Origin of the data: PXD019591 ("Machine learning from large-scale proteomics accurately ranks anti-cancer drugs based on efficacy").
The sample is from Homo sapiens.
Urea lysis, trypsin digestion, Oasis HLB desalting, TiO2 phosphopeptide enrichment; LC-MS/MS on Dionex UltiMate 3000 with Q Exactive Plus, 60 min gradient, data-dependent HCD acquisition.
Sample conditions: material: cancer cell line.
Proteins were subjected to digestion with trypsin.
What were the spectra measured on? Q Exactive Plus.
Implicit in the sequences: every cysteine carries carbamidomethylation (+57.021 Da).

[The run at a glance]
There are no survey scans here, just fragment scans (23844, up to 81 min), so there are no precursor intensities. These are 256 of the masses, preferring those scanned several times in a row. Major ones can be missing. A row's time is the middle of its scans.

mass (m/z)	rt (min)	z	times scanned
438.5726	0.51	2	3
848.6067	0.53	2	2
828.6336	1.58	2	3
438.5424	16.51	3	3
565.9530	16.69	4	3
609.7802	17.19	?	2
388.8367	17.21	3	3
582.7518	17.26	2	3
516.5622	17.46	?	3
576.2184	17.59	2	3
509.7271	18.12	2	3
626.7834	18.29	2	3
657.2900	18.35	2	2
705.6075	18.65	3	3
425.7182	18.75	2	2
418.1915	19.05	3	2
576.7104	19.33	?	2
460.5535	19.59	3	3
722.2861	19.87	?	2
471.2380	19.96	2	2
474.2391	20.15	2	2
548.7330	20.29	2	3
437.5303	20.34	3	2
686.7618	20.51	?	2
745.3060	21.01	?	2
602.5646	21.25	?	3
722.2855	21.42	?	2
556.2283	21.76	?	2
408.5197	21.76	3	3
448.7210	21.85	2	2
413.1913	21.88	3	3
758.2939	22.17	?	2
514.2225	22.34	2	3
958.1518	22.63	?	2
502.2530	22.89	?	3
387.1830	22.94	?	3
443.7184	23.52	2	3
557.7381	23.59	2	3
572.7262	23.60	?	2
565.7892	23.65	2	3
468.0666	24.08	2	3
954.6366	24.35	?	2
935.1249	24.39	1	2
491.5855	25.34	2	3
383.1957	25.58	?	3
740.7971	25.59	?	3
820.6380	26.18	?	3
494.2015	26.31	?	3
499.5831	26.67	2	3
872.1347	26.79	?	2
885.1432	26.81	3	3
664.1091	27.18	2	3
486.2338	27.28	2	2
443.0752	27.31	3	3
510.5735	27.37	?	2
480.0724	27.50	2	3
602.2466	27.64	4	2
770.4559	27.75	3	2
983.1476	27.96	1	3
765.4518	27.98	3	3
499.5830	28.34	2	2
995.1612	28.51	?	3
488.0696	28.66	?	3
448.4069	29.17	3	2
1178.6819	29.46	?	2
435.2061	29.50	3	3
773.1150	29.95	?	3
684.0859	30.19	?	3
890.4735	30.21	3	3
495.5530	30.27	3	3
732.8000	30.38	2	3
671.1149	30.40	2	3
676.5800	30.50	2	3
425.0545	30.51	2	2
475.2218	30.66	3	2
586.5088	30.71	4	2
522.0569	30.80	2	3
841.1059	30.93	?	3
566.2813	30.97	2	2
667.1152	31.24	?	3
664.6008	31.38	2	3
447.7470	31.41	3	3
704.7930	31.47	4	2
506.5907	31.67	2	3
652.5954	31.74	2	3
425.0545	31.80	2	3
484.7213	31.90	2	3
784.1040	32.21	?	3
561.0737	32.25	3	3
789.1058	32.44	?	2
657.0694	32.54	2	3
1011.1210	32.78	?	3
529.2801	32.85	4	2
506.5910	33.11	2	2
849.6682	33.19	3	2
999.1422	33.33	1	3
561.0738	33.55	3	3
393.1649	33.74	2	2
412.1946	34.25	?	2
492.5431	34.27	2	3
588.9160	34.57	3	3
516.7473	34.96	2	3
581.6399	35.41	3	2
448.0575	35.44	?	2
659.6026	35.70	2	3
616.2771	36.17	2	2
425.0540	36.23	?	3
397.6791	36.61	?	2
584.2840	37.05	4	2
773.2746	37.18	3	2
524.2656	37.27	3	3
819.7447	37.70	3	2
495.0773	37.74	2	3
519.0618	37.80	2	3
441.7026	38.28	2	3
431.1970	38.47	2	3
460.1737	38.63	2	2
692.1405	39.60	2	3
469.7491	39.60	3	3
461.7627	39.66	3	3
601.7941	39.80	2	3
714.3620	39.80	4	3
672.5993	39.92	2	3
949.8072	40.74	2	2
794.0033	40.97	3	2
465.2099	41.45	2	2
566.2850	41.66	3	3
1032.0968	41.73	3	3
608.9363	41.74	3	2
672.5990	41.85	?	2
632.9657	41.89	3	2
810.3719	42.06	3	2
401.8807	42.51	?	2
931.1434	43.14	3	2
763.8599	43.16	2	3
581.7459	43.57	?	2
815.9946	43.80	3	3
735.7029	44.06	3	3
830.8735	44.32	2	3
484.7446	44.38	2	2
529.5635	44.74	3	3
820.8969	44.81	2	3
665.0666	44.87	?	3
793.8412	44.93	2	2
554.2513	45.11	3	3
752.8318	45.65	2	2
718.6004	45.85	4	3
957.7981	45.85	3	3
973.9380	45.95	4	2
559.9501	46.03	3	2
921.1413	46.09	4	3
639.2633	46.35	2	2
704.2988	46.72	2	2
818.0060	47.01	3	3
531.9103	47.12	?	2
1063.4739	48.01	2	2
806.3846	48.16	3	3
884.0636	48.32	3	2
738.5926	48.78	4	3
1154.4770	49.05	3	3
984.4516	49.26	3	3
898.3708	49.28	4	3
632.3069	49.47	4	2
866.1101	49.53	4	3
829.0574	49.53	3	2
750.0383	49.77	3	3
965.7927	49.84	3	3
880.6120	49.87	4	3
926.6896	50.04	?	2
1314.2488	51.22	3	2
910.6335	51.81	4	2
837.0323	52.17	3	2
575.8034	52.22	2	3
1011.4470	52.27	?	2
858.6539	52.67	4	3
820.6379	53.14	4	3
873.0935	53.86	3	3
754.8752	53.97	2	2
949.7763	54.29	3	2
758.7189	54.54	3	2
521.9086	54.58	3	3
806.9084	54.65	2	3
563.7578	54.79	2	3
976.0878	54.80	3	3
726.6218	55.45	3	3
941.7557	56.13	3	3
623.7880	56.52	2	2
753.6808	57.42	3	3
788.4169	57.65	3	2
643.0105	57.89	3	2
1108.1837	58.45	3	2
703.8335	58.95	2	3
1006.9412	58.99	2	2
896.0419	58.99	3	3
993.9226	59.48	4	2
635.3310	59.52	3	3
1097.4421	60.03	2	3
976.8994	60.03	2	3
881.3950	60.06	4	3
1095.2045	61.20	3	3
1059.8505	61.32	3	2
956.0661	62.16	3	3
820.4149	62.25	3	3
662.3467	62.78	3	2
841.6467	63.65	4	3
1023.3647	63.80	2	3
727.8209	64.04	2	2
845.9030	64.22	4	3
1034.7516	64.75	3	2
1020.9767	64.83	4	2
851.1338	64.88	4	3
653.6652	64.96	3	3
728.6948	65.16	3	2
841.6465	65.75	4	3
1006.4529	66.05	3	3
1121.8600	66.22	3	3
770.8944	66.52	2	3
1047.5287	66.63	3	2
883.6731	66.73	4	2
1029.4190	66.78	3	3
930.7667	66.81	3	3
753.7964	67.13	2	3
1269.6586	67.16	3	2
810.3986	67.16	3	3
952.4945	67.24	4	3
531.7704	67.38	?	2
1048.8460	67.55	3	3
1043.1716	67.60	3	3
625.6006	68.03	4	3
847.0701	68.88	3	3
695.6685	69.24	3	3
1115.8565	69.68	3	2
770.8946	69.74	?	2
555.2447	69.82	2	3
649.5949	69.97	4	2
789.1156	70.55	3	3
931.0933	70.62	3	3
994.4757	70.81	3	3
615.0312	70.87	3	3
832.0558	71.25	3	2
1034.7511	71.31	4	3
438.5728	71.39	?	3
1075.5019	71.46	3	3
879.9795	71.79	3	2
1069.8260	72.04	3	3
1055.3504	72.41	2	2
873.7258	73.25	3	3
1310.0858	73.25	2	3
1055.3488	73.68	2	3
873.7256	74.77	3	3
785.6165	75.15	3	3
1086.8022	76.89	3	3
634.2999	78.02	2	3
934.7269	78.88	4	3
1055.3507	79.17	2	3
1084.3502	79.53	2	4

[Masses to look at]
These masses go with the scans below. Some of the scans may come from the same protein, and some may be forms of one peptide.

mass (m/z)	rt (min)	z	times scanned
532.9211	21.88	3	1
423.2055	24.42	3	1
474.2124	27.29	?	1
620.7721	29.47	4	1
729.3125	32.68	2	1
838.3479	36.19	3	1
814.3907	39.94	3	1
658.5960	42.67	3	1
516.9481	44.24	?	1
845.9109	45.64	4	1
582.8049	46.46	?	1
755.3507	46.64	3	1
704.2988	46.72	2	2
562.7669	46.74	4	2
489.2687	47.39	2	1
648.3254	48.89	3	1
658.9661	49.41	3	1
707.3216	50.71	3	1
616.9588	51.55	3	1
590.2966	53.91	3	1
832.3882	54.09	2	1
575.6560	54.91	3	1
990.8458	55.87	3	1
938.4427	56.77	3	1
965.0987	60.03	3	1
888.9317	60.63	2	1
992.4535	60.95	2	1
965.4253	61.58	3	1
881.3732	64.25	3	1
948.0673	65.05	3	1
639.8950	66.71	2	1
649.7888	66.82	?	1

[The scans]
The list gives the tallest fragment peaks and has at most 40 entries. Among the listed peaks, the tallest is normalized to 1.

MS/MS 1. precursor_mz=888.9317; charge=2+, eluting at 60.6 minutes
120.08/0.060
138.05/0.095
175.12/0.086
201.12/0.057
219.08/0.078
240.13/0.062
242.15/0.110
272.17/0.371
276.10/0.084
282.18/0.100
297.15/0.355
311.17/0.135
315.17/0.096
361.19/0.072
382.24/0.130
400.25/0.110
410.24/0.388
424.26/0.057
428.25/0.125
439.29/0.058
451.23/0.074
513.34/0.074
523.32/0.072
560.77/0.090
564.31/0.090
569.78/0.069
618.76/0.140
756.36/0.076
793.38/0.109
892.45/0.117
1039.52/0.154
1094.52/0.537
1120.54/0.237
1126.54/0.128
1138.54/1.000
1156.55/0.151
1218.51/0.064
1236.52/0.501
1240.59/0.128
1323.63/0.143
Marked peaks: 175.12: y1 | 201.12: b2 | 242.15: internal AGI | 272.17: y2 | 282.18: b3-18 | 315.17: internal SVAG | 400.25: a5 | 410.24: b5-18 | 428.25: b5 | 523.32: b6-18 | 569.78: y11-98^2+ | 618.76: y11^2+ | 756.36: y7-98 | 1138.54: y11-98 | 1218.51: y11-18 | 1236.52: y11
Sequences that fit:
1. LSVAGIPGLDEANTS[+79.9663]PR (0.85)
Source protein: Dedicator of cytokinesis protein 2 (DOCK2, Q92608)

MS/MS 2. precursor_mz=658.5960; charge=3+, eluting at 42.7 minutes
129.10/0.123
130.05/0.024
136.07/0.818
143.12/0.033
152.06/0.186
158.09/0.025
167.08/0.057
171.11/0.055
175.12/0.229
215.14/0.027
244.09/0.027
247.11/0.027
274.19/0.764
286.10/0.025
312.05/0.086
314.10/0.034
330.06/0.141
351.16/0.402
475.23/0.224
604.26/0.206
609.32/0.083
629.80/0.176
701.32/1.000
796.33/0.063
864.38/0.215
Marked peaks: 158.09: y1-17 | 175.12: y1 | 244.09: internal EN | 314.10: b3-18 | 351.16: y6^2+ | 475.23: y4 | 604.26: y5 | 701.32: y6 | 864.38: y7
Sequences that fit:
1. DSENLAS[+79.9663]PSEYPENGER (0.75)
2. DSENLASPS[+79.9663]EYPENGER (0.05)
3. DS[+79.9663]ENLASPSEYPENGER (0.05)
The doubt is over which residue is modified.
Source protein: Nuclear pore complex protein Nup98-Nup96 (NUP98, P52948)

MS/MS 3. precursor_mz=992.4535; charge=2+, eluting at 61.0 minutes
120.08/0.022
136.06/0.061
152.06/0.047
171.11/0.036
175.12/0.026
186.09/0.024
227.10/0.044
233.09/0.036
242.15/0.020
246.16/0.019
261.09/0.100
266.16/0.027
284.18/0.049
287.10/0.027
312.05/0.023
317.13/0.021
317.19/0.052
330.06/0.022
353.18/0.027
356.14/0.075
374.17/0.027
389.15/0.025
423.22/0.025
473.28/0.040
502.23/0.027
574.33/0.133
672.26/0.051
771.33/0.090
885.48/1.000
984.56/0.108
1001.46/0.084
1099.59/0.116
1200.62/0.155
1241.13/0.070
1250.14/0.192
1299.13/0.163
Marked peaks: 171.11: b2 | 175.12: y1 | 233.09: internal MT | 242.15: internal VAA | 246.16: y2 | 317.19: y3 | 473.28: y5 | 574.33: y6 | 885.48: y9 | 984.56: y10 | 1001.46: b10-98 | 1099.59: y11 | 1200.62: y12
Sequences that fit:
1. GLLS[+79.9663]DSMTDVPVDTGVAAR (0.60)
2. GLLSDS[+79.9663]MTDVPVDTGVAAR (0.35)
The doubt is over which residue is modified.
Source protein: Tumor protein D54 (TPD52L2, O43399)

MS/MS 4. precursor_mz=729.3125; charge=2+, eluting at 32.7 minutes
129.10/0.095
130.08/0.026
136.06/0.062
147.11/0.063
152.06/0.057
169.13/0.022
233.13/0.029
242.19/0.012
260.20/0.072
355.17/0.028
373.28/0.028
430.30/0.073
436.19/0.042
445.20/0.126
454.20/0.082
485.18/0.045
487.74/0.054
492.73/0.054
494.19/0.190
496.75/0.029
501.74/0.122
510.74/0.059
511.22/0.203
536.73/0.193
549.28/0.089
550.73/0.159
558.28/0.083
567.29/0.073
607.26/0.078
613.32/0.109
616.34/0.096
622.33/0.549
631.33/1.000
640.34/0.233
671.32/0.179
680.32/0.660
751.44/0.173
Marked peaks: 129.10: y1-18 | 130.08: y1-17 | 147.11: y1 | 242.19: y2-18 | 260.20: y2 | 355.17: b3-98 | 373.28: y3 | 430.30: y4 | 494.19: b9-98^2+ | 550.73: b10-98^2+ | 607.26: b11-98^2+ | 680.32: parent-98^2+ | 751.44: y7
Sequences that fit:
1. S[+79.9663]RESS[+79.9663]PSHGLLK (0.60)
2. S[+79.9663]RES[+79.9663]SPSHGLLK (0.25)
3. SRES[+79.9663]S[+79.9663]PSHGLLK (0.10)
The doubt is over which residue is modified.
Source protein: Deubiquitinating protein VCPIP1 (VCPIP1, Q96JH7)

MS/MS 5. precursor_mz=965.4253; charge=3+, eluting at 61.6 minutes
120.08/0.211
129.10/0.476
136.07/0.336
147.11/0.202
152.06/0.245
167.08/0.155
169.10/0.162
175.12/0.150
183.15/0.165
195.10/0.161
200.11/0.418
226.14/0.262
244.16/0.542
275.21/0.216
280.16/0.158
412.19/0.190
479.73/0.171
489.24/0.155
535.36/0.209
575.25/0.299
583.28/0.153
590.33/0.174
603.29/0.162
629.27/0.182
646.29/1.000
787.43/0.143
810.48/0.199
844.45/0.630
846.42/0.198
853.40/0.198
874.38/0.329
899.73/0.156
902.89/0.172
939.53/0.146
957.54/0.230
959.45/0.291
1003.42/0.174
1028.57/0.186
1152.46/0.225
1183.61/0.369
Marked peaks: 129.10: y1-18 | 147.11: y1 | 244.16: y2 | 787.43: y9 | 844.45: y10 | 939.53: y11-18 | 957.54: y11 | 1028.57: y12 | 1152.46: b11-98
Sequences that fit:
1. T[+79.9663]EN[+0.9840]GTCPSPPQPLS[+79.9663]PAAALGSGSAAAVPK (0.85)
Source protein: Forkhead box protein C1 (FOXC1, Q12948)

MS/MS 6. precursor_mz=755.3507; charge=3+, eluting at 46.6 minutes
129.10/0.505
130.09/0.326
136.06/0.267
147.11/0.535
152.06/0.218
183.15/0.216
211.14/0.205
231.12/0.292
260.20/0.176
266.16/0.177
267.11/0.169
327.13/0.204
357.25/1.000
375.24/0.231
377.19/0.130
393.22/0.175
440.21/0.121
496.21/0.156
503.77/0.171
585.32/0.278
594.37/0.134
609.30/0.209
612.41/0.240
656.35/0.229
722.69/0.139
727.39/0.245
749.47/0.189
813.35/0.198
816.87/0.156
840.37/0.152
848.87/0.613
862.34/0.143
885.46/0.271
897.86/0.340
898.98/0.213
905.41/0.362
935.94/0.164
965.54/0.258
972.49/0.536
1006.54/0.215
Marked peaks: 129.10: y1-18 | 130.09: y1-17 | 147.11: y1 | 183.15: internal IP-28 | 211.14: internal IP | 260.20: y2 | 266.16: b2 | 267.11: internal HE | 357.25: y3 | 375.24: y7^2+ | 377.19: b3-18 | 393.22: internal HAAI | 612.41: y6 | 722.69: parent-98^3+ | 749.47: y7 | 813.35: b14-98^2+ | 848.87: b15-98^2+ | 862.34: b14^2+ | 897.86: b15^2+ | 905.41: b16-98^2+ | 965.54: y9
Sequences that fit:
1. KHEFM[+15.9949]S[+79.9663]DTNLSEHAAIPLK (0.65)
2. KHEFM[+15.9949]SDT[+79.9663]NLSEHAAIPLK (0.30)
The doubt is over which residue is modified.
Source protein: Dedicator of cytokinesis protein 2 (DOCK2, Q92608)

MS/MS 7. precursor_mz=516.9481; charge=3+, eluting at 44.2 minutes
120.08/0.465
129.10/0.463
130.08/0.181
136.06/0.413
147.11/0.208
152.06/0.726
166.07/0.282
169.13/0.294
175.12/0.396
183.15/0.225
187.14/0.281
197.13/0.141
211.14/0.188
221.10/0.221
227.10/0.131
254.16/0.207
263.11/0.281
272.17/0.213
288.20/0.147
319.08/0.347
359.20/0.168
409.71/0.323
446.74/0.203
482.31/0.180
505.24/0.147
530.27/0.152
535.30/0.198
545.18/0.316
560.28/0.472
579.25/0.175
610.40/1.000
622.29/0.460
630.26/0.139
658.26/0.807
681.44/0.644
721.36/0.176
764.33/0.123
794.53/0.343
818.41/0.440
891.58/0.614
Marked peaks: 129.10: y1-18 | 130.08: y1-17 | 147.11: y1 | 221.10: b2-98 | 319.08: b2 | 545.18: b4 | 560.28: b5-98 | 610.40: y5 | 630.26: a5 | 658.26: b5 | 681.44: y6 | 794.53: y7 | 891.58: y8
Sequences that fit:
1. HT[+79.9663]PELPLAPRPLK (0.99)
Source protein: Nuclear receptor corepressor 2 (NCOR2, Q9Y618)

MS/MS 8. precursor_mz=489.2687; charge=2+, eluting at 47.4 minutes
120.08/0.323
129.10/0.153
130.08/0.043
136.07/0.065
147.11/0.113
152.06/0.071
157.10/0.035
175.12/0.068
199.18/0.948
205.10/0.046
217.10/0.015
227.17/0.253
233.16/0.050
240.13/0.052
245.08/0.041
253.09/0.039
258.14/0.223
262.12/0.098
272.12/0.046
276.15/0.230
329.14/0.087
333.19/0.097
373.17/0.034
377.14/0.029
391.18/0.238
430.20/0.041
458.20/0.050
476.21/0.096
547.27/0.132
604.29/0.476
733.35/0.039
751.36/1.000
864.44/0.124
Marked peaks: none made
Sequences that fit: unidentified

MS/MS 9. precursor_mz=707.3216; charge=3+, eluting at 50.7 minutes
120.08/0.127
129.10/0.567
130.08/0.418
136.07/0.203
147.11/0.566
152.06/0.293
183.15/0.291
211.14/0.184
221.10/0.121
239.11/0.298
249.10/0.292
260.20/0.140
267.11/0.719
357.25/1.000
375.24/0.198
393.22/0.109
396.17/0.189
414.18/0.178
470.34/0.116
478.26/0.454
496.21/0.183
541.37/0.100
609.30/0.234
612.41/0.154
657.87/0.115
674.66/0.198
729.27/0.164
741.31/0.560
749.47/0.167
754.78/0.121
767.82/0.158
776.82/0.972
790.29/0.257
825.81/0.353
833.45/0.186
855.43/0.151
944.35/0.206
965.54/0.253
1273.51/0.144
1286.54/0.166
Marked peaks: 120.08: imm F | 129.10: y1-18 | 130.08: y1-17 | 147.11: y1 | 183.15: internal IP-28 | 211.14: internal IP | 239.11: a2 | 249.10: b2-18 | 260.20: y2 | 267.11: b2 | 357.25: y3 | 375.24: y7^2+ | 393.22: internal HAAI | 396.17: b3-18 | 414.18: b3 | 470.34: y4 | 541.37: y5 | 612.41: y6 | 674.66: parent-98^3+ | 729.27: b6-98 | 741.31: b13-98^2+ | 749.47: y7 | 754.78: b12^2+ | 776.82: b14-98^2+ | 790.29: b13^2+ | 825.81: b14^2+ | 944.35: b8-98 | 965.54: y9 | 1273.51: b11-98
Sequences that fit:
1. HEFMS[+79.9663]DTNLSEHAAIPLK (0.65)
2. HEFMSDT[+79.9663]NLSEHAAIPLK (0.30)
The doubt is over which residue is modified.
Source protein: Dedicator of cytokinesis protein 2 (DOCK2, Q92608)

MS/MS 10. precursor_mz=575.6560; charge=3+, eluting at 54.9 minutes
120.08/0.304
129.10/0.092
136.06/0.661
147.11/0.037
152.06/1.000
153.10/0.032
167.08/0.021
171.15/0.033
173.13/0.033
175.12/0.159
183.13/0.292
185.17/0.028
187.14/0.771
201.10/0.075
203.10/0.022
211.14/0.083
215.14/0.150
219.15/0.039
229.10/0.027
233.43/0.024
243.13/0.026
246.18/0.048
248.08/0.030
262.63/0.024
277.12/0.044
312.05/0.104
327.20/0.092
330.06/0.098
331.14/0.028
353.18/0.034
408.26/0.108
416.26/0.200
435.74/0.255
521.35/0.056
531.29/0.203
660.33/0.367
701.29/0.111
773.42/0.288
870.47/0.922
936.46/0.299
Marked peaks: 175.12: y1 | 327.20: b3 | 408.26: b4-18 | 416.26: y3 | 435.74: y7^2+ | 521.35: b5-18 | 531.29: y4 | 660.33: y5 | 773.42: y6 | 870.47: y7
Sequences that fit:
1. QVVVLTNTPLEDQLR (0.99)
Source protein: Ubiquitin-like modifier-activating enzyme 1 (UBA1, P22314)

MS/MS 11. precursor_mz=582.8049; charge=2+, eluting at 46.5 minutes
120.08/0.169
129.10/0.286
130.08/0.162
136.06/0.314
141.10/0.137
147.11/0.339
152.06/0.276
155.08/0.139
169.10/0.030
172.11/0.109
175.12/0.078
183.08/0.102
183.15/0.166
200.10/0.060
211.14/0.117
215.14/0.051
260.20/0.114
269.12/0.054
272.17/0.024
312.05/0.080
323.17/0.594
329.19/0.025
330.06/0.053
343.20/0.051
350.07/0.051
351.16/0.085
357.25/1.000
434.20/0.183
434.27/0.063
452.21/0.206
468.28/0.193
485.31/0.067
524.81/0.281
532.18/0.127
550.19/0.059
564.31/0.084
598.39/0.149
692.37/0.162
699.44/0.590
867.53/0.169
Marked peaks: 129.10: y1-18 | 130.08: y1-17 | 147.11: y1 | 172.11: a2 | 183.08: b2-17 | 183.15: internal PL-28 | 200.10: b2 | 211.14: internal PL | 215.14: internal TL | 260.20: y2 | 269.12: b3-98 | 343.20: internal TLQ | 350.07: b3-17 | 357.25: y3 | 434.27: y8-98^2+ | 468.28: y4-17 | 485.31: y4 | 550.19: b5-17 | 598.39: y5 | 699.44: y6 | 867.53: y8-98
Sequences that fit:
1. QAS[+79.9663]VTLQPLK (0.99)
Source protein: Ribonuclease P protein subunit p38 (RPP38, P78345)

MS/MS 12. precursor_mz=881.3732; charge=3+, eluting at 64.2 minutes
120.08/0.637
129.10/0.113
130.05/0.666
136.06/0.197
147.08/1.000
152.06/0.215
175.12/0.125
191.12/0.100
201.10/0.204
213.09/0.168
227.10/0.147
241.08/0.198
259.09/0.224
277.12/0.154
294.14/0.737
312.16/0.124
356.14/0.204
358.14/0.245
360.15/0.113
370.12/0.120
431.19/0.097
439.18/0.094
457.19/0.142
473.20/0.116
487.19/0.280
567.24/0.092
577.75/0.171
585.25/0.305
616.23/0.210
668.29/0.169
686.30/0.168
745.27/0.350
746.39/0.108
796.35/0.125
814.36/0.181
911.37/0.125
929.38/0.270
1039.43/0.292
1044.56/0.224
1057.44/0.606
Marked peaks: 120.08: imm F | 130.05: y1-17 | 147.08: y1 | 227.10: b2 | 241.08: internal EE-18 | 259.09: internal EE | 277.12: y2-17 | 294.14: y2 | 356.14: b3 | 358.14: internal PME | 439.18: b4-18 | 457.19: b4 | 473.20: internal QTQD | 487.19: internal PMEE | 567.24: b5-18 | 585.25: b5 | 616.23: internal PMEEE | 668.29: b6-18 | 686.30: b6 | 745.27: internal PMEEEE | 796.35: b7-18 | 814.36: b7 | 911.37: b8-18 | 929.38: b8 | 1039.43: b9-18 | 1057.44: b9
Sequences that fit:
1. PEETQTQDQPMEEEEVETFAFQ (0.90)
Source protein: Heat shock protein HSP 90-alpha (HSP90AA1, P07900) (or a close relative)

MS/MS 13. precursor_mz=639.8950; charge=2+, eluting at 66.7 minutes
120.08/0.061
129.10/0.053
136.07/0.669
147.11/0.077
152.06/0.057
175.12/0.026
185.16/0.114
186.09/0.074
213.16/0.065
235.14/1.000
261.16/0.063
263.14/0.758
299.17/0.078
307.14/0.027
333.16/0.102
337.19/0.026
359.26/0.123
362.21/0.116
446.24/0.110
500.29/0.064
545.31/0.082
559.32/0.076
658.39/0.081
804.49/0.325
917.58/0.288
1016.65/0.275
Marked peaks: none made
Sequences that fit: unassigned

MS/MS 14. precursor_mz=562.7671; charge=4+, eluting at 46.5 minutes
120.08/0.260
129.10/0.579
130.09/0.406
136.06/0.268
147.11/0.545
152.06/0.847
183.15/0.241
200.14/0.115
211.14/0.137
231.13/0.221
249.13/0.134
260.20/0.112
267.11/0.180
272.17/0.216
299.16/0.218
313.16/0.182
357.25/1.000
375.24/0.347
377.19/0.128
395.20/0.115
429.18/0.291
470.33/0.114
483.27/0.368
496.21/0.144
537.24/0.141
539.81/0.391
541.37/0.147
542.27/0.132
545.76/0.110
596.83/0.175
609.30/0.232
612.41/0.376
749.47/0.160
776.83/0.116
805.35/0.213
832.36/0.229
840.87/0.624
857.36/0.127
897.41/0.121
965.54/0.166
Marked peaks: 120.08: imm F | 129.10: y1-18 | 130.09: y1-17 | 147.11: y1 | 183.15: internal IP-28 | 211.14: internal IP | 249.13: b2-17 | 260.20: y2 | 267.11: internal HE | 357.25: y3 | 375.24: y7^2+ | 377.19: b3-18 | 395.20: b3 | 429.18: b7-98^2+ | 470.33: y4 | 483.27: y9^2+ | 539.81: y10^2+ | 541.37: y5 | 542.27: b4 | 596.83: y11^2+ | 612.41: y6 | 749.47: y7 | 805.35: b14-98^2+ | 840.87: b15-98^2+ | 857.36: b7-98 | 897.41: b16-98^2+ | 965.54: y9
Sequences that fit:
1. KHEFMS[+79.9663]DTNLSEHAAIPLK (0.95)
Source protein: Dedicator of cytokinesis protein 2 (DOCK2, Q92608)

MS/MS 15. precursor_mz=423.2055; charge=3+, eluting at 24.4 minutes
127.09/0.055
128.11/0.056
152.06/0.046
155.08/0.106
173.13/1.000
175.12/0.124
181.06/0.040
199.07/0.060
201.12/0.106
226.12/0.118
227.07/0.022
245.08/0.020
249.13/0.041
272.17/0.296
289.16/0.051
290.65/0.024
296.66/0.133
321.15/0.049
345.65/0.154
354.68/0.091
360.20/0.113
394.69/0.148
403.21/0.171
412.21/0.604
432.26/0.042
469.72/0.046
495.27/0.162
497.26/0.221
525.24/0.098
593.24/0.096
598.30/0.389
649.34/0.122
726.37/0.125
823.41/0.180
Marked peaks: 173.13: a2 | 175.12: y1 | 201.12: b2 | 226.12: internal PQ | 227.07: internal ED-18 | 245.08: internal ED | 249.13: y4^2+ | 289.16: y2 | 290.65: y5-18^2+ | 354.68: y6-18^2+ | 360.20: y3 | 403.21: y7-18^2+ | 412.21: y7^2+ | 469.72: y8^2+ | 497.26: y4 | 525.24: y9-18^2+ | 598.30: y5 | 726.37: y6 | 823.41: y7
Sequences that fit:
1. SLEDPQTHANR (0.99)
Source protein: Heat shock protein HSP 90-alpha (HSP90AA1, P07900)

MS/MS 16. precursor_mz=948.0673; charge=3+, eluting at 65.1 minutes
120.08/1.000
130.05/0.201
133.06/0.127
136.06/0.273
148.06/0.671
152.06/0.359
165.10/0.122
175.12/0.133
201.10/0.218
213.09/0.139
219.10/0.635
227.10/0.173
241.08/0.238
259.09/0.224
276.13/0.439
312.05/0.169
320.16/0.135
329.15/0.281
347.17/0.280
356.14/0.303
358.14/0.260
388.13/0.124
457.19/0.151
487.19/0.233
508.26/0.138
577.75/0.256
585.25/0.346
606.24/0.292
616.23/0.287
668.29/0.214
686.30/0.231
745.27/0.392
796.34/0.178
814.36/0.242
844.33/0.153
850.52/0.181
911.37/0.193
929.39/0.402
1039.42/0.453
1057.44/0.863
Against scan 12, this peptide measures about 200.08 Da heavier. Shared peaks include scan 12's b2, b3, b4, b5, b6, b7, b8 and b9.
Marked peaks: 120.08: imm F | 130.05: y1-18 | 148.06: y1 | 219.10: y2 | 227.10: b2 | 241.08: internal EE-18 | 259.09: internal EE | 276.13: internal FQ | 320.16: internal TFA | 329.15: y3-18 | 347.17: internal AFQ | 356.14: b3 | 358.14: internal PME | 388.13: internal EEE | 457.19: b4 | 487.19: internal PMEE | 585.25: b5 | 616.23: internal PMEEE | 668.29: b6-18 | 686.30: b6 | 745.27: internal PMEEEE | 796.34: b7-18 | 814.36: b7 | 911.37: b8-18 | 929.39: b8 | 1039.42: b9-18 | 1057.44: b9
Sequences that fit:
1. PEETQTQDQPMEEEEVETFAFQAE (0.90)
Source protein: Heat shock protein HSP 90-alpha (HSP90AA1, P07900) (or a close relative)

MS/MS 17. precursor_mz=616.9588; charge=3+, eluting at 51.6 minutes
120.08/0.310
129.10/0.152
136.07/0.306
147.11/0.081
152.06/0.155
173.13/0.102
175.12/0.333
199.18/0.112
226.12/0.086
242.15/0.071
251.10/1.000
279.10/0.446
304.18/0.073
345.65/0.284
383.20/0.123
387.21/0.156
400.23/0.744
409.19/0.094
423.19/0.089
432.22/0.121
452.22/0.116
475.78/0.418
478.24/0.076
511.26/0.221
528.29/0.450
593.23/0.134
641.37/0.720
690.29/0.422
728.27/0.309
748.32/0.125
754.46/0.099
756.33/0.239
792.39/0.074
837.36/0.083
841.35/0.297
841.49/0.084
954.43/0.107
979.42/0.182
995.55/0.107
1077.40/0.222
Marked peaks: 175.12: y1 | 226.12: internal QP | 242.15: internal IQ | 251.10: a2 | 279.10: b2 | 383.20: y3-17 | 400.23: y3 | 511.26: y4-17 | 528.29: y4 | 641.37: y5 | 754.46: y6 | 756.33: b7-98 | 841.49: y7 | 995.55: y9 | 1077.40: b10-18
Sequences that fit:
1. DYASHLS[+79.9663]PGSIIQPQR (0.90)
2. DYAS[+79.9663]HLSPGSIIQPQR (0.05)
The doubt is over which residue is modified.
Source protein: Nuclear receptor corepressor 2 (NCOR2, Q9Y618)

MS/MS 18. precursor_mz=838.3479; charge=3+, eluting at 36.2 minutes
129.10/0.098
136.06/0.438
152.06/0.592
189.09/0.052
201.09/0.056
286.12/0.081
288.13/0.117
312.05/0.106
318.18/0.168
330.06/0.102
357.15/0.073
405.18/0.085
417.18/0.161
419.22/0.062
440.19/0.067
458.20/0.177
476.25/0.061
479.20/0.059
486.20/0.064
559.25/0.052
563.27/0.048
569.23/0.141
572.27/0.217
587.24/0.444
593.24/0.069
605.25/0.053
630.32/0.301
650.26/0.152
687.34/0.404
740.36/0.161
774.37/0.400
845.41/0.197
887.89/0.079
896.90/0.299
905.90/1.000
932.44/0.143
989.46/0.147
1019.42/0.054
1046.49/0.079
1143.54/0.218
Marked peaks: 129.10: y1-18 | 201.09: internal AE | 318.18: y4 | 405.18: b4-98 | 419.22: y5 | 476.25: y6 | 563.27: y15-18^2+ | 572.27: y15^2+ | 605.25: b6-98 | 630.32: y8 | 687.34: y9 | 774.37: y10 | 845.41: y11 | 896.90: y26-18^2+ | 905.90: y26^2+ | 932.44: y12 | 989.46: y13 | 1046.49: y14 | 1143.54: y15
Sequences that fit:
1. TSS[+79.9663]FAEPGGGGGGGGGGPGGSASGPGGTGGGK (0.50)
2. TS[+79.9663]SFAEPGGGGGGGGGGPGGSASGPGGTGGGK (0.25)
3. T[+79.9663]SSFAEPGGGGGGGGGGPGGSASGPGGTGGGK (0.10)
The doubt is over which residue is modified.
Source protein: Glycogen synthase kinase-3 alpha (GSK3A, P49840)

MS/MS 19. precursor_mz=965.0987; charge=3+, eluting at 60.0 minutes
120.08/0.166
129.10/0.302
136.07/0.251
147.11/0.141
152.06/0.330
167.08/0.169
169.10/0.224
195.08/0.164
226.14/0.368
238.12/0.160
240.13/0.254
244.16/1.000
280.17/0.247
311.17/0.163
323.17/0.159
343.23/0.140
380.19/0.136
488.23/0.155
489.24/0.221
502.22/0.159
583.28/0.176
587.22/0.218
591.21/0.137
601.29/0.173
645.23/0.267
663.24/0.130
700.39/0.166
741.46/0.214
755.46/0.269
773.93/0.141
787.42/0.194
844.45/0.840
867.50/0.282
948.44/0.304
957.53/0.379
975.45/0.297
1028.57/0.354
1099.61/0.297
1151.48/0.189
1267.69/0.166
Relative to scan 5, the neutral mass is about 0.98 Da lighter. The peaks in common include scan 5's y1, y2, y9, y10, y11 and y12.
Marked peaks: 129.10: y1-18 | 147.11: y1 | 169.10: internal PA | 240.13: internal PAA | 244.16: y2 | 311.17: internal PAAA | 323.17: internal PPQ | 343.23: y3 | 587.22: internal PS[+79.9663]PPQ | 645.23: b6-18 | 663.24: b6 | 700.39: y8 | 773.93: y18-98^2+ | 787.42: y9 | 844.45: y10 | 957.53: y11 | 1028.57: y12 | 1099.61: y13 | 1151.48: b11-98 | 1267.69: y15
Sequences that fit:
1. TENGTCPS[+79.9663]PPQPLS[+79.9663]PAAALGSGSAAAVPK (0.85)
Source protein: Forkhead box protein C1 (FOXC1, Q12948)

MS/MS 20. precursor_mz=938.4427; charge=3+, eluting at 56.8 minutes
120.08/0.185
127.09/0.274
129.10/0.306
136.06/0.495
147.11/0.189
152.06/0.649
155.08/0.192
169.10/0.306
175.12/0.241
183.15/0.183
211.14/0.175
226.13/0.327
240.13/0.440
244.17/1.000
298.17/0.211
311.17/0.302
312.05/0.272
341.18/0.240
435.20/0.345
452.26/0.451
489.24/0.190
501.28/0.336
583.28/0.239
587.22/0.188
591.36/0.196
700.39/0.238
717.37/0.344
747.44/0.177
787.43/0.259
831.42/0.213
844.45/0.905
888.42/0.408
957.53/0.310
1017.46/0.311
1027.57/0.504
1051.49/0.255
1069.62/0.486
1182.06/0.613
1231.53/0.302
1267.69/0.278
Marked peaks: 129.10: y1-18 | 147.11: y1 | 240.13: internal PAA | 244.17: y2 | 311.17: internal PAAA | 700.39: y8 | 787.43: y9 | 844.45: y10 | 957.53: y11 | 1267.69: y15
Sequences that fit:
1. TENGTCPSPPQPLS[+79.9663]PAAALGSGSAAAVPK (0.40)
2. TENGTCPS[+79.9663]PPQPLSPAAALGSGSAAAVPK (0.25)
3. T[+79.9663]ENGTCPSPPQPLSPAAALGSGSAAAVPK (0.15)
4. TENGT[+79.9663]CPSPPQPLSPAAALGSGSAAAVPK (0.05)
The doubt is over which residue is modified.
Source protein: Forkhead box protein C1 (FOXC1, Q12948)

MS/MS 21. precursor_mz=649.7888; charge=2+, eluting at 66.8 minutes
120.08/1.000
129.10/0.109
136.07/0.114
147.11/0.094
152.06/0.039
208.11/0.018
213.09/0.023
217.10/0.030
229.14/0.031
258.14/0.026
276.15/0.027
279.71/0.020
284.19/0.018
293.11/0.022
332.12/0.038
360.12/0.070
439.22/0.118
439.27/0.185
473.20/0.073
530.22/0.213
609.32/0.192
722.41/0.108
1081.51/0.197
Marked peaks: 120.08: imm F | 129.10: y1-18 | 147.11: y1 | 217.10: b2-98 | 258.14: y2-18 | 276.15: y2 | 284.19: internal LGL | 293.11: internal YE | 332.12: b3-98 | 439.22: y3 | 609.32: y5 | 722.41: y6
Sequences that fit:
1. FS[+79.9663]DFLGLYEK (0.99)
Source protein: Sorting nexin-1 (SNX1, Q13596)

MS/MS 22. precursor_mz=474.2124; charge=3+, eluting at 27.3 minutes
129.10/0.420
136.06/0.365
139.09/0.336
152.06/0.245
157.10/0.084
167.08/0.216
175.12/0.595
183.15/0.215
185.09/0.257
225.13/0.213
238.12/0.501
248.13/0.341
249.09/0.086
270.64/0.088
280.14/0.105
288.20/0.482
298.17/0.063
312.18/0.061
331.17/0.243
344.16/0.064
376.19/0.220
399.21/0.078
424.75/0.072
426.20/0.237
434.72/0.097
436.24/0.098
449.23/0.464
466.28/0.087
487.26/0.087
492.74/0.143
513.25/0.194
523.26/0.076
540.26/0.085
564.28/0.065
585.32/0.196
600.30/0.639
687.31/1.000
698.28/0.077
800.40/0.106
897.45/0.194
Marked peaks: 157.10: internal SP-28 | 167.08: b2-98 | 175.12: y1 | 185.09: internal SP | 238.12: b3-98 | 298.17: internal SPI | 312.18: y2 | 344.16: y6^2+ | 399.21: y3 | 426.20: b5-98 | 449.23: y8^2+ | 492.74: y9^2+ | 513.25: y4 | 523.26: b6-98 | 687.31: y6 | 800.40: y7 | 897.45: y8
Sequences that fit:
1. S[+79.9663]PATSPISSNSHR (0.95)
Source protein: Dual E2 ubiquitin-conjugating enzyme/E3 ubiquitin-protein ligase BIRC6 (BIRC6, Q9NR09)

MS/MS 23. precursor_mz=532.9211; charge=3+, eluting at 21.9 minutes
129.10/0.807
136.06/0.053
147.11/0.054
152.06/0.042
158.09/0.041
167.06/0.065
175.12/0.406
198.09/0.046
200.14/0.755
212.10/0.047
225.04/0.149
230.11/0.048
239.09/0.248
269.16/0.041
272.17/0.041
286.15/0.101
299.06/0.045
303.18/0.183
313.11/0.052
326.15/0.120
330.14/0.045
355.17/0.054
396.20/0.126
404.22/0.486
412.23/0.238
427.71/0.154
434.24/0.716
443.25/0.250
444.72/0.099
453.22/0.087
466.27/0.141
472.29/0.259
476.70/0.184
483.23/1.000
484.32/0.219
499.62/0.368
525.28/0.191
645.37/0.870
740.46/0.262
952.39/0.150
Marked peaks: 158.09: y1-17 | 175.12: y1 | 200.14: b2 | 212.10: internal QT-18 | 230.11: internal QT | 239.09: b4-18^2+ | 269.16: b3-98 | 286.15: y2-17 | 303.18: y2 | 330.14: internal QSN | 404.22: y3 | 427.71: b8-98^2+ | 476.70: b8^2+ | 525.28: b5-98 | 645.37: y5 | 952.39: b8
Sequences that fit:
1. KAS[+79.9663]QQSNQIQTQR (0.70)
2. KASQQS[+79.9663]NQIQTQR (0.30)
The doubt is over which residue is modified.
Source protein: CTD small phosphatase-like protein 2 (CTDSPL2, Q05D32)

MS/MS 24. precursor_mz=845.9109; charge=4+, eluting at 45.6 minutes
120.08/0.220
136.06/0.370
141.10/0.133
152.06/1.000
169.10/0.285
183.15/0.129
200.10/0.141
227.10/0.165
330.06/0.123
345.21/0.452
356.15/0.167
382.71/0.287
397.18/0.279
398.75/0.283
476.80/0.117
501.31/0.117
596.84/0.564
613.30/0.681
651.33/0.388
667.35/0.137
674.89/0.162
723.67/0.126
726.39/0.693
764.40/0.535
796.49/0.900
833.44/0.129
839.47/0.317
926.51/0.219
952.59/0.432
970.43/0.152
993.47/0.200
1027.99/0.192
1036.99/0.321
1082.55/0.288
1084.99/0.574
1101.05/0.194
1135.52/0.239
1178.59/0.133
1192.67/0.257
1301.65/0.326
Marked peaks: 200.10: internal GAA | 345.21: y3 | 397.18: internal PGGGQ | 398.75: y7^2+ | 596.84: y12^2+ | 613.30: b7 | 726.39: b8 | 796.49: y7 | 839.47: b9 | 926.51: b10 | 1082.55: b12-98 | 1101.05: y22^2+ | 1192.67: y12
Sequences that fit:
1. RGAAAADLLSSS[+79.9663]PESQHGGTQSPGGGQPLLQPTK (0.30)
2. RGAAAADLLSSSPESQHGGTQS[+79.9663]PGGGQPLLQPTK (0.10)
3. RGAAAADLLSS[+79.9663]SPESQHGGTQSPGGGQPLLQPTK (0.10)
The doubt is over which residue is modified.
Source protein: Tyrosine-protein phosphatase non-receptor type 23 (PTPN23, Q9H3S7), if the peptide is right

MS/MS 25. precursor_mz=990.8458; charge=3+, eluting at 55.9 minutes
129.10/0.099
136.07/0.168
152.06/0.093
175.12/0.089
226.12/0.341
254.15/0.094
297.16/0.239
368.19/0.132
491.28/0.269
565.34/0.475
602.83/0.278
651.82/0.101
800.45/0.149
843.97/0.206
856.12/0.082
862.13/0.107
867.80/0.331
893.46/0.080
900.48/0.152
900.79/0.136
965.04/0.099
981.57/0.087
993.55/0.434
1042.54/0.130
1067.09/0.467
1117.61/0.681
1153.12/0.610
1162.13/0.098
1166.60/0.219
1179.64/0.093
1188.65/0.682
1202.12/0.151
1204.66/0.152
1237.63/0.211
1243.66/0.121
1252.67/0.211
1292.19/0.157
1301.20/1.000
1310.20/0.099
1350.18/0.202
Marked peaks: 175.12: y1 | 226.12: internal PQ | 254.15: b3-18 | 297.16: internal PQA | 368.19: internal PQAA | 491.28: y8^2+ | 565.34: y5 | 602.83: y11-98^2+ | 651.82: y11^2+ | 800.45: y15-98^2+ | 843.97: y16-98^2+ | 965.04: y18-98^2+ | 981.57: y8 | 993.55: y19-98^2+ | 1042.54: y19^2+ | 1067.09: y20-98^2+ | 1117.61: y21-98^2+ | 1153.12: y22-98^2+ | 1166.60: y21^2+ | 1188.65: y23-98^2+ | 1202.12: y22^2+ | 1204.66: y11-98 | 1237.63: y23^2+ | 1252.67: y24-98^2+ | 1301.20: b26-98^2+ | 1350.18: b26^2+
Sequences that fit:
1. ASLPQAATFGELSGPLKPGS[+79.9663]PYRPPVPR (0.99)
Source protein: Genetic suppressor element 1 (GSE1, Q14687)

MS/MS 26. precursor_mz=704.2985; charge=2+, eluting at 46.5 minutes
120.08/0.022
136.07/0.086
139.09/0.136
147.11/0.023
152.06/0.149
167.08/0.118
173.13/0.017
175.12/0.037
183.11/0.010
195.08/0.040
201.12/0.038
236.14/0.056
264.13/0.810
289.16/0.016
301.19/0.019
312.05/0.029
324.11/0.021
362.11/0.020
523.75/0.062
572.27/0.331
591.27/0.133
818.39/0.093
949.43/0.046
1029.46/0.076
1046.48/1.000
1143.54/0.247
Marked peaks: 167.08: b2-98 | 175.12: y1 | 264.13: b3-98 | 289.16: y2 | 362.11: b3 | 523.75: y9^2+ | 572.27: y10^2+ | 591.27: y5 | 818.39: y7 | 949.43: y8 | 1029.46: y9-17 | 1046.48: y9 | 1143.54: y10
Sequences that fit:
1. S[+79.9663]PPPMNLGMNNR (0.99)
Source protein: Myocyte-specific enhancer factor 2C (MEF2C, Q06413)

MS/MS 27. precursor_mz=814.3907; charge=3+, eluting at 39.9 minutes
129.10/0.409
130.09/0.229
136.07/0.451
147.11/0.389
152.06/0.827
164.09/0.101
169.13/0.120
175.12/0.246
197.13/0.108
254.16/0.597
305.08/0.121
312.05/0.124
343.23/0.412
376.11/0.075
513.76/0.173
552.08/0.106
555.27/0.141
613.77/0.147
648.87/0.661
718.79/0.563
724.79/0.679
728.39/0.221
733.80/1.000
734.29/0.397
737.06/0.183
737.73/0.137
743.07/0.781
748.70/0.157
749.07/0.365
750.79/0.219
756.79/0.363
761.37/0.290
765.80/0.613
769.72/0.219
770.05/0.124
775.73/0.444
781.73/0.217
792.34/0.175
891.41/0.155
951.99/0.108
Marked peaks: 129.10: y1-18 | 130.09: y1-17 | 147.11: y1 | 254.16: b2 | 343.23: y3 | 648.87: y12^2+ | 781.73: parent-98^3+ | 792.34: b7 | 891.41: b8
Sequences that fit:
1. RPTS[+79.9663]NGVVSS[+79.9663]PNSTSRPTLPVK (0.35)
2. RPT[+79.9663]SNGVVSS[+79.9663]PNSTSRPTLPVK (0.30)
3. RPTS[+79.9663]NGVVS[+79.9663]SPNSTSRPTLPVK (0.10)
4. RPT[+79.9663]SNGVVS[+79.9663]SPNSTSRPTLPVK (0.10)
The doubt is over which residue is modified.
Source protein: SUZ RNA-binding domain-containing (SZRD1, Q7Z422)

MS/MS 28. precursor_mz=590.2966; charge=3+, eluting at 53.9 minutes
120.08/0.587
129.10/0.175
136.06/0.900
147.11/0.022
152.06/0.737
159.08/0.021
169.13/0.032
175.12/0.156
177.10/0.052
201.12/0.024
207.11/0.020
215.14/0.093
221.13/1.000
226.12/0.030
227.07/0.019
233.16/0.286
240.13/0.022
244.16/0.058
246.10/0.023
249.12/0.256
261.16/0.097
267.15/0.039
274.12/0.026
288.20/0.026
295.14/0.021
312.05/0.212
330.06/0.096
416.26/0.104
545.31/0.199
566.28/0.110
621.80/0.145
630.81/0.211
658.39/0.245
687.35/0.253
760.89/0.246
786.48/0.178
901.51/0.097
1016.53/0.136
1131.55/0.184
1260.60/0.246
Marked peaks: 120.08: imm F | 175.12: y1 | 221.13: a2 | 233.16: internal FL-28 | 249.12: b2 | 261.16: internal FL | 267.15: internal FF-28 | 288.20: y2 | 295.14: internal FF | 416.26: y3 | 545.31: y4 | 566.28: y9^2+ | 621.80: y10-18^2+ | 630.81: y10^2+ | 658.39: y5 | 687.35: y11^2+ | 760.89: y12^2+ | 786.48: y6 | 901.51: y7 | 1016.53: y8 | 1131.55: y9 | 1260.60: y10
Sequences that fit:
1. TFFLEDDDKLEQIR (0.99)
Source protein: Tryptophan--tRNA ligase, cytoplasmic (WARS1, P23381)

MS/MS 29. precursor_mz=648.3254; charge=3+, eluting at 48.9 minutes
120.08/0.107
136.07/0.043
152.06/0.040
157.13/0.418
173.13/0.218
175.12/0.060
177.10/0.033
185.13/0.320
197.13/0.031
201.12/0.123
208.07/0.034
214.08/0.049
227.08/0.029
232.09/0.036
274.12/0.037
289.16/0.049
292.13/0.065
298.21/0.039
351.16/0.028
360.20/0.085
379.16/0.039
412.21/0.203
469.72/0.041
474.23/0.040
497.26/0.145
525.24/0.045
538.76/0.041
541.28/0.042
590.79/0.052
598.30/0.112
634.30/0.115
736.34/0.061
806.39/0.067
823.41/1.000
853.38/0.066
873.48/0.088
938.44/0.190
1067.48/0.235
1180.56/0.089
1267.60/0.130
Against scan 15, this peptide measures about 675.36 Da heavier. The peaks in common include scan 15's y1, y2, y3, y4, y5, y7, y7^2+ and y8^2+.
Marked peaks: 120.08: imm F | 157.13: a2 | 173.13: internal LS-28 | 175.12: y1 | 185.13: b2 | 201.12: internal LS | 214.08: internal SSG-18 | 232.09: internal SSG | 274.12: internal SGF-18 | 289.16: y2 | 292.13: internal SGF | 298.21: b3 | 360.20: y3 | 379.16: internal SSGF | 412.21: y7^2+ | 469.72: y8^2+ | 497.26: y4 | 525.24: y9-18^2+ | 590.79: y10^2+ | 598.30: y5 | 634.30: y11^2+ | 736.34: y13^2+ | 806.39: y7-17 | 823.41: y7 | 938.44: y8 | 1067.48: y9 | 1180.56: y10 | 1267.60: y11
Sequences that fit:
1. ALLSSGFSLEDPQTHANR (0.99)
Source protein: Heat shock protein HSP 90-alpha (HSP90AA1, P07900)

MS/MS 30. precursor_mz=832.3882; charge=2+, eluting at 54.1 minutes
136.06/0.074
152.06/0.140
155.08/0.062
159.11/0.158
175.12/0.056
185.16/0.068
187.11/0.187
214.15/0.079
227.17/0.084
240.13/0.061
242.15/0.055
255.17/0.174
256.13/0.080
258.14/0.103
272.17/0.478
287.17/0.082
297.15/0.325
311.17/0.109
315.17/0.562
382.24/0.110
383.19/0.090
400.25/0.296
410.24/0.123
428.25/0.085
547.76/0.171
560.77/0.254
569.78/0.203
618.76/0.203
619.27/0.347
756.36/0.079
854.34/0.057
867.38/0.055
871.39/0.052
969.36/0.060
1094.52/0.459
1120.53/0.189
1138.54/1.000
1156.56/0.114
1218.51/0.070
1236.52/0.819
Against scan 1, this peptide measures about 113.09 Da lighter. Shared peaks include scan 1's y1, y2, y11 and y11^2+. Shifted by that mass: scan 1's b5 to 315.17 (b4 here).
Marked peaks: 155.08: internal PG | 159.11: a2 | 175.12: y1 | 187.11: b2 | 240.13: b3-18 | 242.15: internal AGI | 258.14: b3 | 272.17: y2 | 287.17: a4 | 297.15: b4-18 | 315.17: b4 | 383.19: internal PGLD | 400.25: a5 | 410.24: b5-18 | 428.25: b5 | 569.78: y11-98^2+ | 618.76: y11^2+ | 756.36: y7-98 | 854.34: y7 | 871.39: y8-98 | 969.36: y8 | 1138.54: y11-98 | 1218.51: y11-18 | 1236.52: y11
Sequences that fit:
1. SVAGIPGLDEANTS[+79.9663]PR (0.95)
Source protein: Dedicator of cytokinesis protein 2 (DOCK2, Q92608)

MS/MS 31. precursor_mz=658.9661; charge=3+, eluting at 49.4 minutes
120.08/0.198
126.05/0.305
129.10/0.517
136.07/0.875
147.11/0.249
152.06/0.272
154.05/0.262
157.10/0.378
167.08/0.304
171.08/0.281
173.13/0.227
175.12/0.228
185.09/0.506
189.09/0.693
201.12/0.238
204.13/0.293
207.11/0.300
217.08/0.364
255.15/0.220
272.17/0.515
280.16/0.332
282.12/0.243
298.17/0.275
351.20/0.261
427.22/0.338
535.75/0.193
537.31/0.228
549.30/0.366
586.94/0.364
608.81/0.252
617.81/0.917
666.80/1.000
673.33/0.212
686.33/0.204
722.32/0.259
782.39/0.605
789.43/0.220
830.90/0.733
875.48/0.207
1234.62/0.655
Marked peaks: 120.08: imm F | 129.10: y1-18 | 147.11: y1 | 189.09: a2 | 204.13: y2 | 217.08: b2 | 280.16: internal PSL-18 | 298.17: internal PSL | 351.20: y3 | 427.22: internal EPSL | 549.30: y5 | 586.94: y15^3+ | 617.81: y11-98^2+ | 666.80: y11^2+ | 722.32: y12-18^2+ | 782.39: y14-98^2+ | 1234.62: y11-98
Sequences that fit:
1. SEPSLEPESFRS[+79.9663]PTFGK (0.65)
2. SEPSLEPES[+79.9663]FRSPTFGK (0.25)
The doubt is over which residue is modified.
Source protein: Palmitoyltransferase ZDHHC5 (ZDHHC5, Q9C0B5)

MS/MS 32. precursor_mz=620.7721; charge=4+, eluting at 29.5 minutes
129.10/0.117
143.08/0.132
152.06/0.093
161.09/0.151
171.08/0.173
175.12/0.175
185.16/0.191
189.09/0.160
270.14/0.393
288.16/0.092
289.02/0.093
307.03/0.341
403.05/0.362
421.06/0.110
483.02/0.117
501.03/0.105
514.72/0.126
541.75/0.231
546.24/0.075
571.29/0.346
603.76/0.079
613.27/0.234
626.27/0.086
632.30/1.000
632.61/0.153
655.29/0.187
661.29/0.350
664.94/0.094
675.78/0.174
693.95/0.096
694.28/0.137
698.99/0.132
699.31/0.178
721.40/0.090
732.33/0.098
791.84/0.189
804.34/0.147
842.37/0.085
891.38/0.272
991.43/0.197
Marked peaks: 161.09: a2 | 171.08: b2-18 | 175.12: y1 | 189.09: b2 | 270.14: b3-18 | 288.16: b3 | 514.72: y10^2+ | 632.30: y6 | 664.94: y20^3+ | 693.95: y21^3+ | 694.28: y21^3+ isotope | 791.84: y16-98^2+ | 804.34: y8 | 842.37: y17-98^2+ | 891.38: y9 | 991.43: y21-98^2+
Sequences that fit:
1. STVISGPGTGKGS[+79.9663]QDHSGDPTSGDR (0.80)
2. STVISGPGT[+79.9663]GKGSQDHSGDPTSGDR (0.05)
The doubt is over which residue is modified.
Source protein: Hematopoietic SH2 domain-containing protein (HSH2D, Q96JZ2)

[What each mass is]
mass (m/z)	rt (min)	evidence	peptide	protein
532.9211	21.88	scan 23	KAS[+79.9663]QQSNQIQTQR (site uncertain)	CTDSPL2
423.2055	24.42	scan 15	SLEDPQTHANR	HSP90AA1
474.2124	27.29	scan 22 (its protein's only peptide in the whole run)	S[+79.9663]PATSPISSNSHR	BIRC6 (rests on one peptide)
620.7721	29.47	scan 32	STVISGPGTGKGS[+79.9663]QDHSGDPTSGDR (site uncertain)	HSH2D
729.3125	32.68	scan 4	S[+79.9663]RESS[+79.9663]PSHGLLK (site uncertain)	VCPIP1
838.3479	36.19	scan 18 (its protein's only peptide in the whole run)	TSS[+79.9663]FAEPGGGGGGGGGGPGGSASGPGGTGGGK (site uncertain)	GSK3A (rests on one peptide)
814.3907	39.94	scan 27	RPTS[+79.9663]NGVVSS[+79.9663]PNSTSRPTLPVK (site uncertain)	SZRD1
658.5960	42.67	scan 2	DSENLAS[+79.9663]PSEYPENGER (site uncertain)	NUP98
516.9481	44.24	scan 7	HT[+79.9663]PELPLAPRPLK	NCOR2
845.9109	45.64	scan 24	RGAAAADLLSSS[+79.9663]PESQHGGTQSPGGGQPLLQPTK (only a guess)	PTPN23, if the peptide is right
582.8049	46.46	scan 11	QAS[+79.9663]VTLQPLK	RPP38
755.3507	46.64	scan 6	KHEFM[+15.9949]S[+79.9663]DTNLSEHAAIPLK (site uncertain)	DOCK2
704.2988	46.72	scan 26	S[+79.9663]PPPMNLGMNNR	MEF2C
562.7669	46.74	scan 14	KHEFMS[+79.9663]DTNLSEHAAIPLK	DOCK2
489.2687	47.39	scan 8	unknown	-
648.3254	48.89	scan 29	ALLSSGFSLEDPQTHANR	HSP90AA1
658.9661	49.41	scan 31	SEPSLEPESFRS[+79.9663]PTFGK (site uncertain)	ZDHHC5
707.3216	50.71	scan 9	HEFMS[+79.9663]DTNLSEHAAIPLK (site uncertain)	DOCK2
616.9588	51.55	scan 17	DYASHLS[+79.9663]PGSIIQPQR (site uncertain)	NCOR2
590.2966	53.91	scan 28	TFFLEDDDKLEQIR	WARS1
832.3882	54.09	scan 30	SVAGIPGLDEANTS[+79.9663]PR	DOCK2
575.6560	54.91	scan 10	QVVVLTNTPLEDQLR	UBA1
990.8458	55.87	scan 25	ASLPQAATFGELSGPLKPGS[+79.9663]PYRPPVPR	GSE1
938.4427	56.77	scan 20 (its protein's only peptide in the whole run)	TENGTCPSPPQPLS[+79.9663]PAAALGSGSAAAVPK (site uncertain)	FOXC1 (rests on one peptide)
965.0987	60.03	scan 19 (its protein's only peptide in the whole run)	TENGTCPS[+79.9663]PPQPLS[+79.9663]PAAALGSGSAAAVPK	FOXC1 (rests on one peptide)
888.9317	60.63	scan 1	LSVAGIPGLDEANTS[+79.9663]PR	DOCK2
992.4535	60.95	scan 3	GLLS[+79.9663]DSMTDVPVDTGVAAR (site uncertain)	TPD52L2
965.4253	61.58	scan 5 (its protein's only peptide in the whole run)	T[+79.9663]EN[+0.9840]GTCPSPPQPLS[+79.9663]PAAALGSGSAAAVPK	FOXC1 (rests on one peptide)
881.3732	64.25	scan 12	PEETQTQDQPMEEEEVETFAFQ	HSP90AA1 (or a close relative)
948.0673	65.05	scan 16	PEETQTQDQPMEEEEVETFAFQAE	HSP90AA1 (or a close relative)
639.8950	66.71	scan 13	unknown	-
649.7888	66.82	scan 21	FS[+79.9663]DFLGLYEK	SNX1

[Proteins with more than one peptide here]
- Scans 1, 6, 9, 14 and 30: 4 peptides of Dedicator of cytokinesis protein 2 (DOCK2, Q92608). These scans cover residues 1726-1744 and 1766-1782 of its 1830 residues.
- Scans 7 and 17: 2 peptides of Nuclear receptor corepressor 2 (NCOR2, Q9Y618). These scans cover residues 48-63 and 1435-1447 of its 2514 residues.
- Scans 12, 15, 16 and 29: 4 peptides of Heat shock protein HSP 90-alpha (HSP90AA1, P07900). These scans cover residues 2-25 and 670-687 of its 732 residues. 2 of the peptides could also come from a close relative.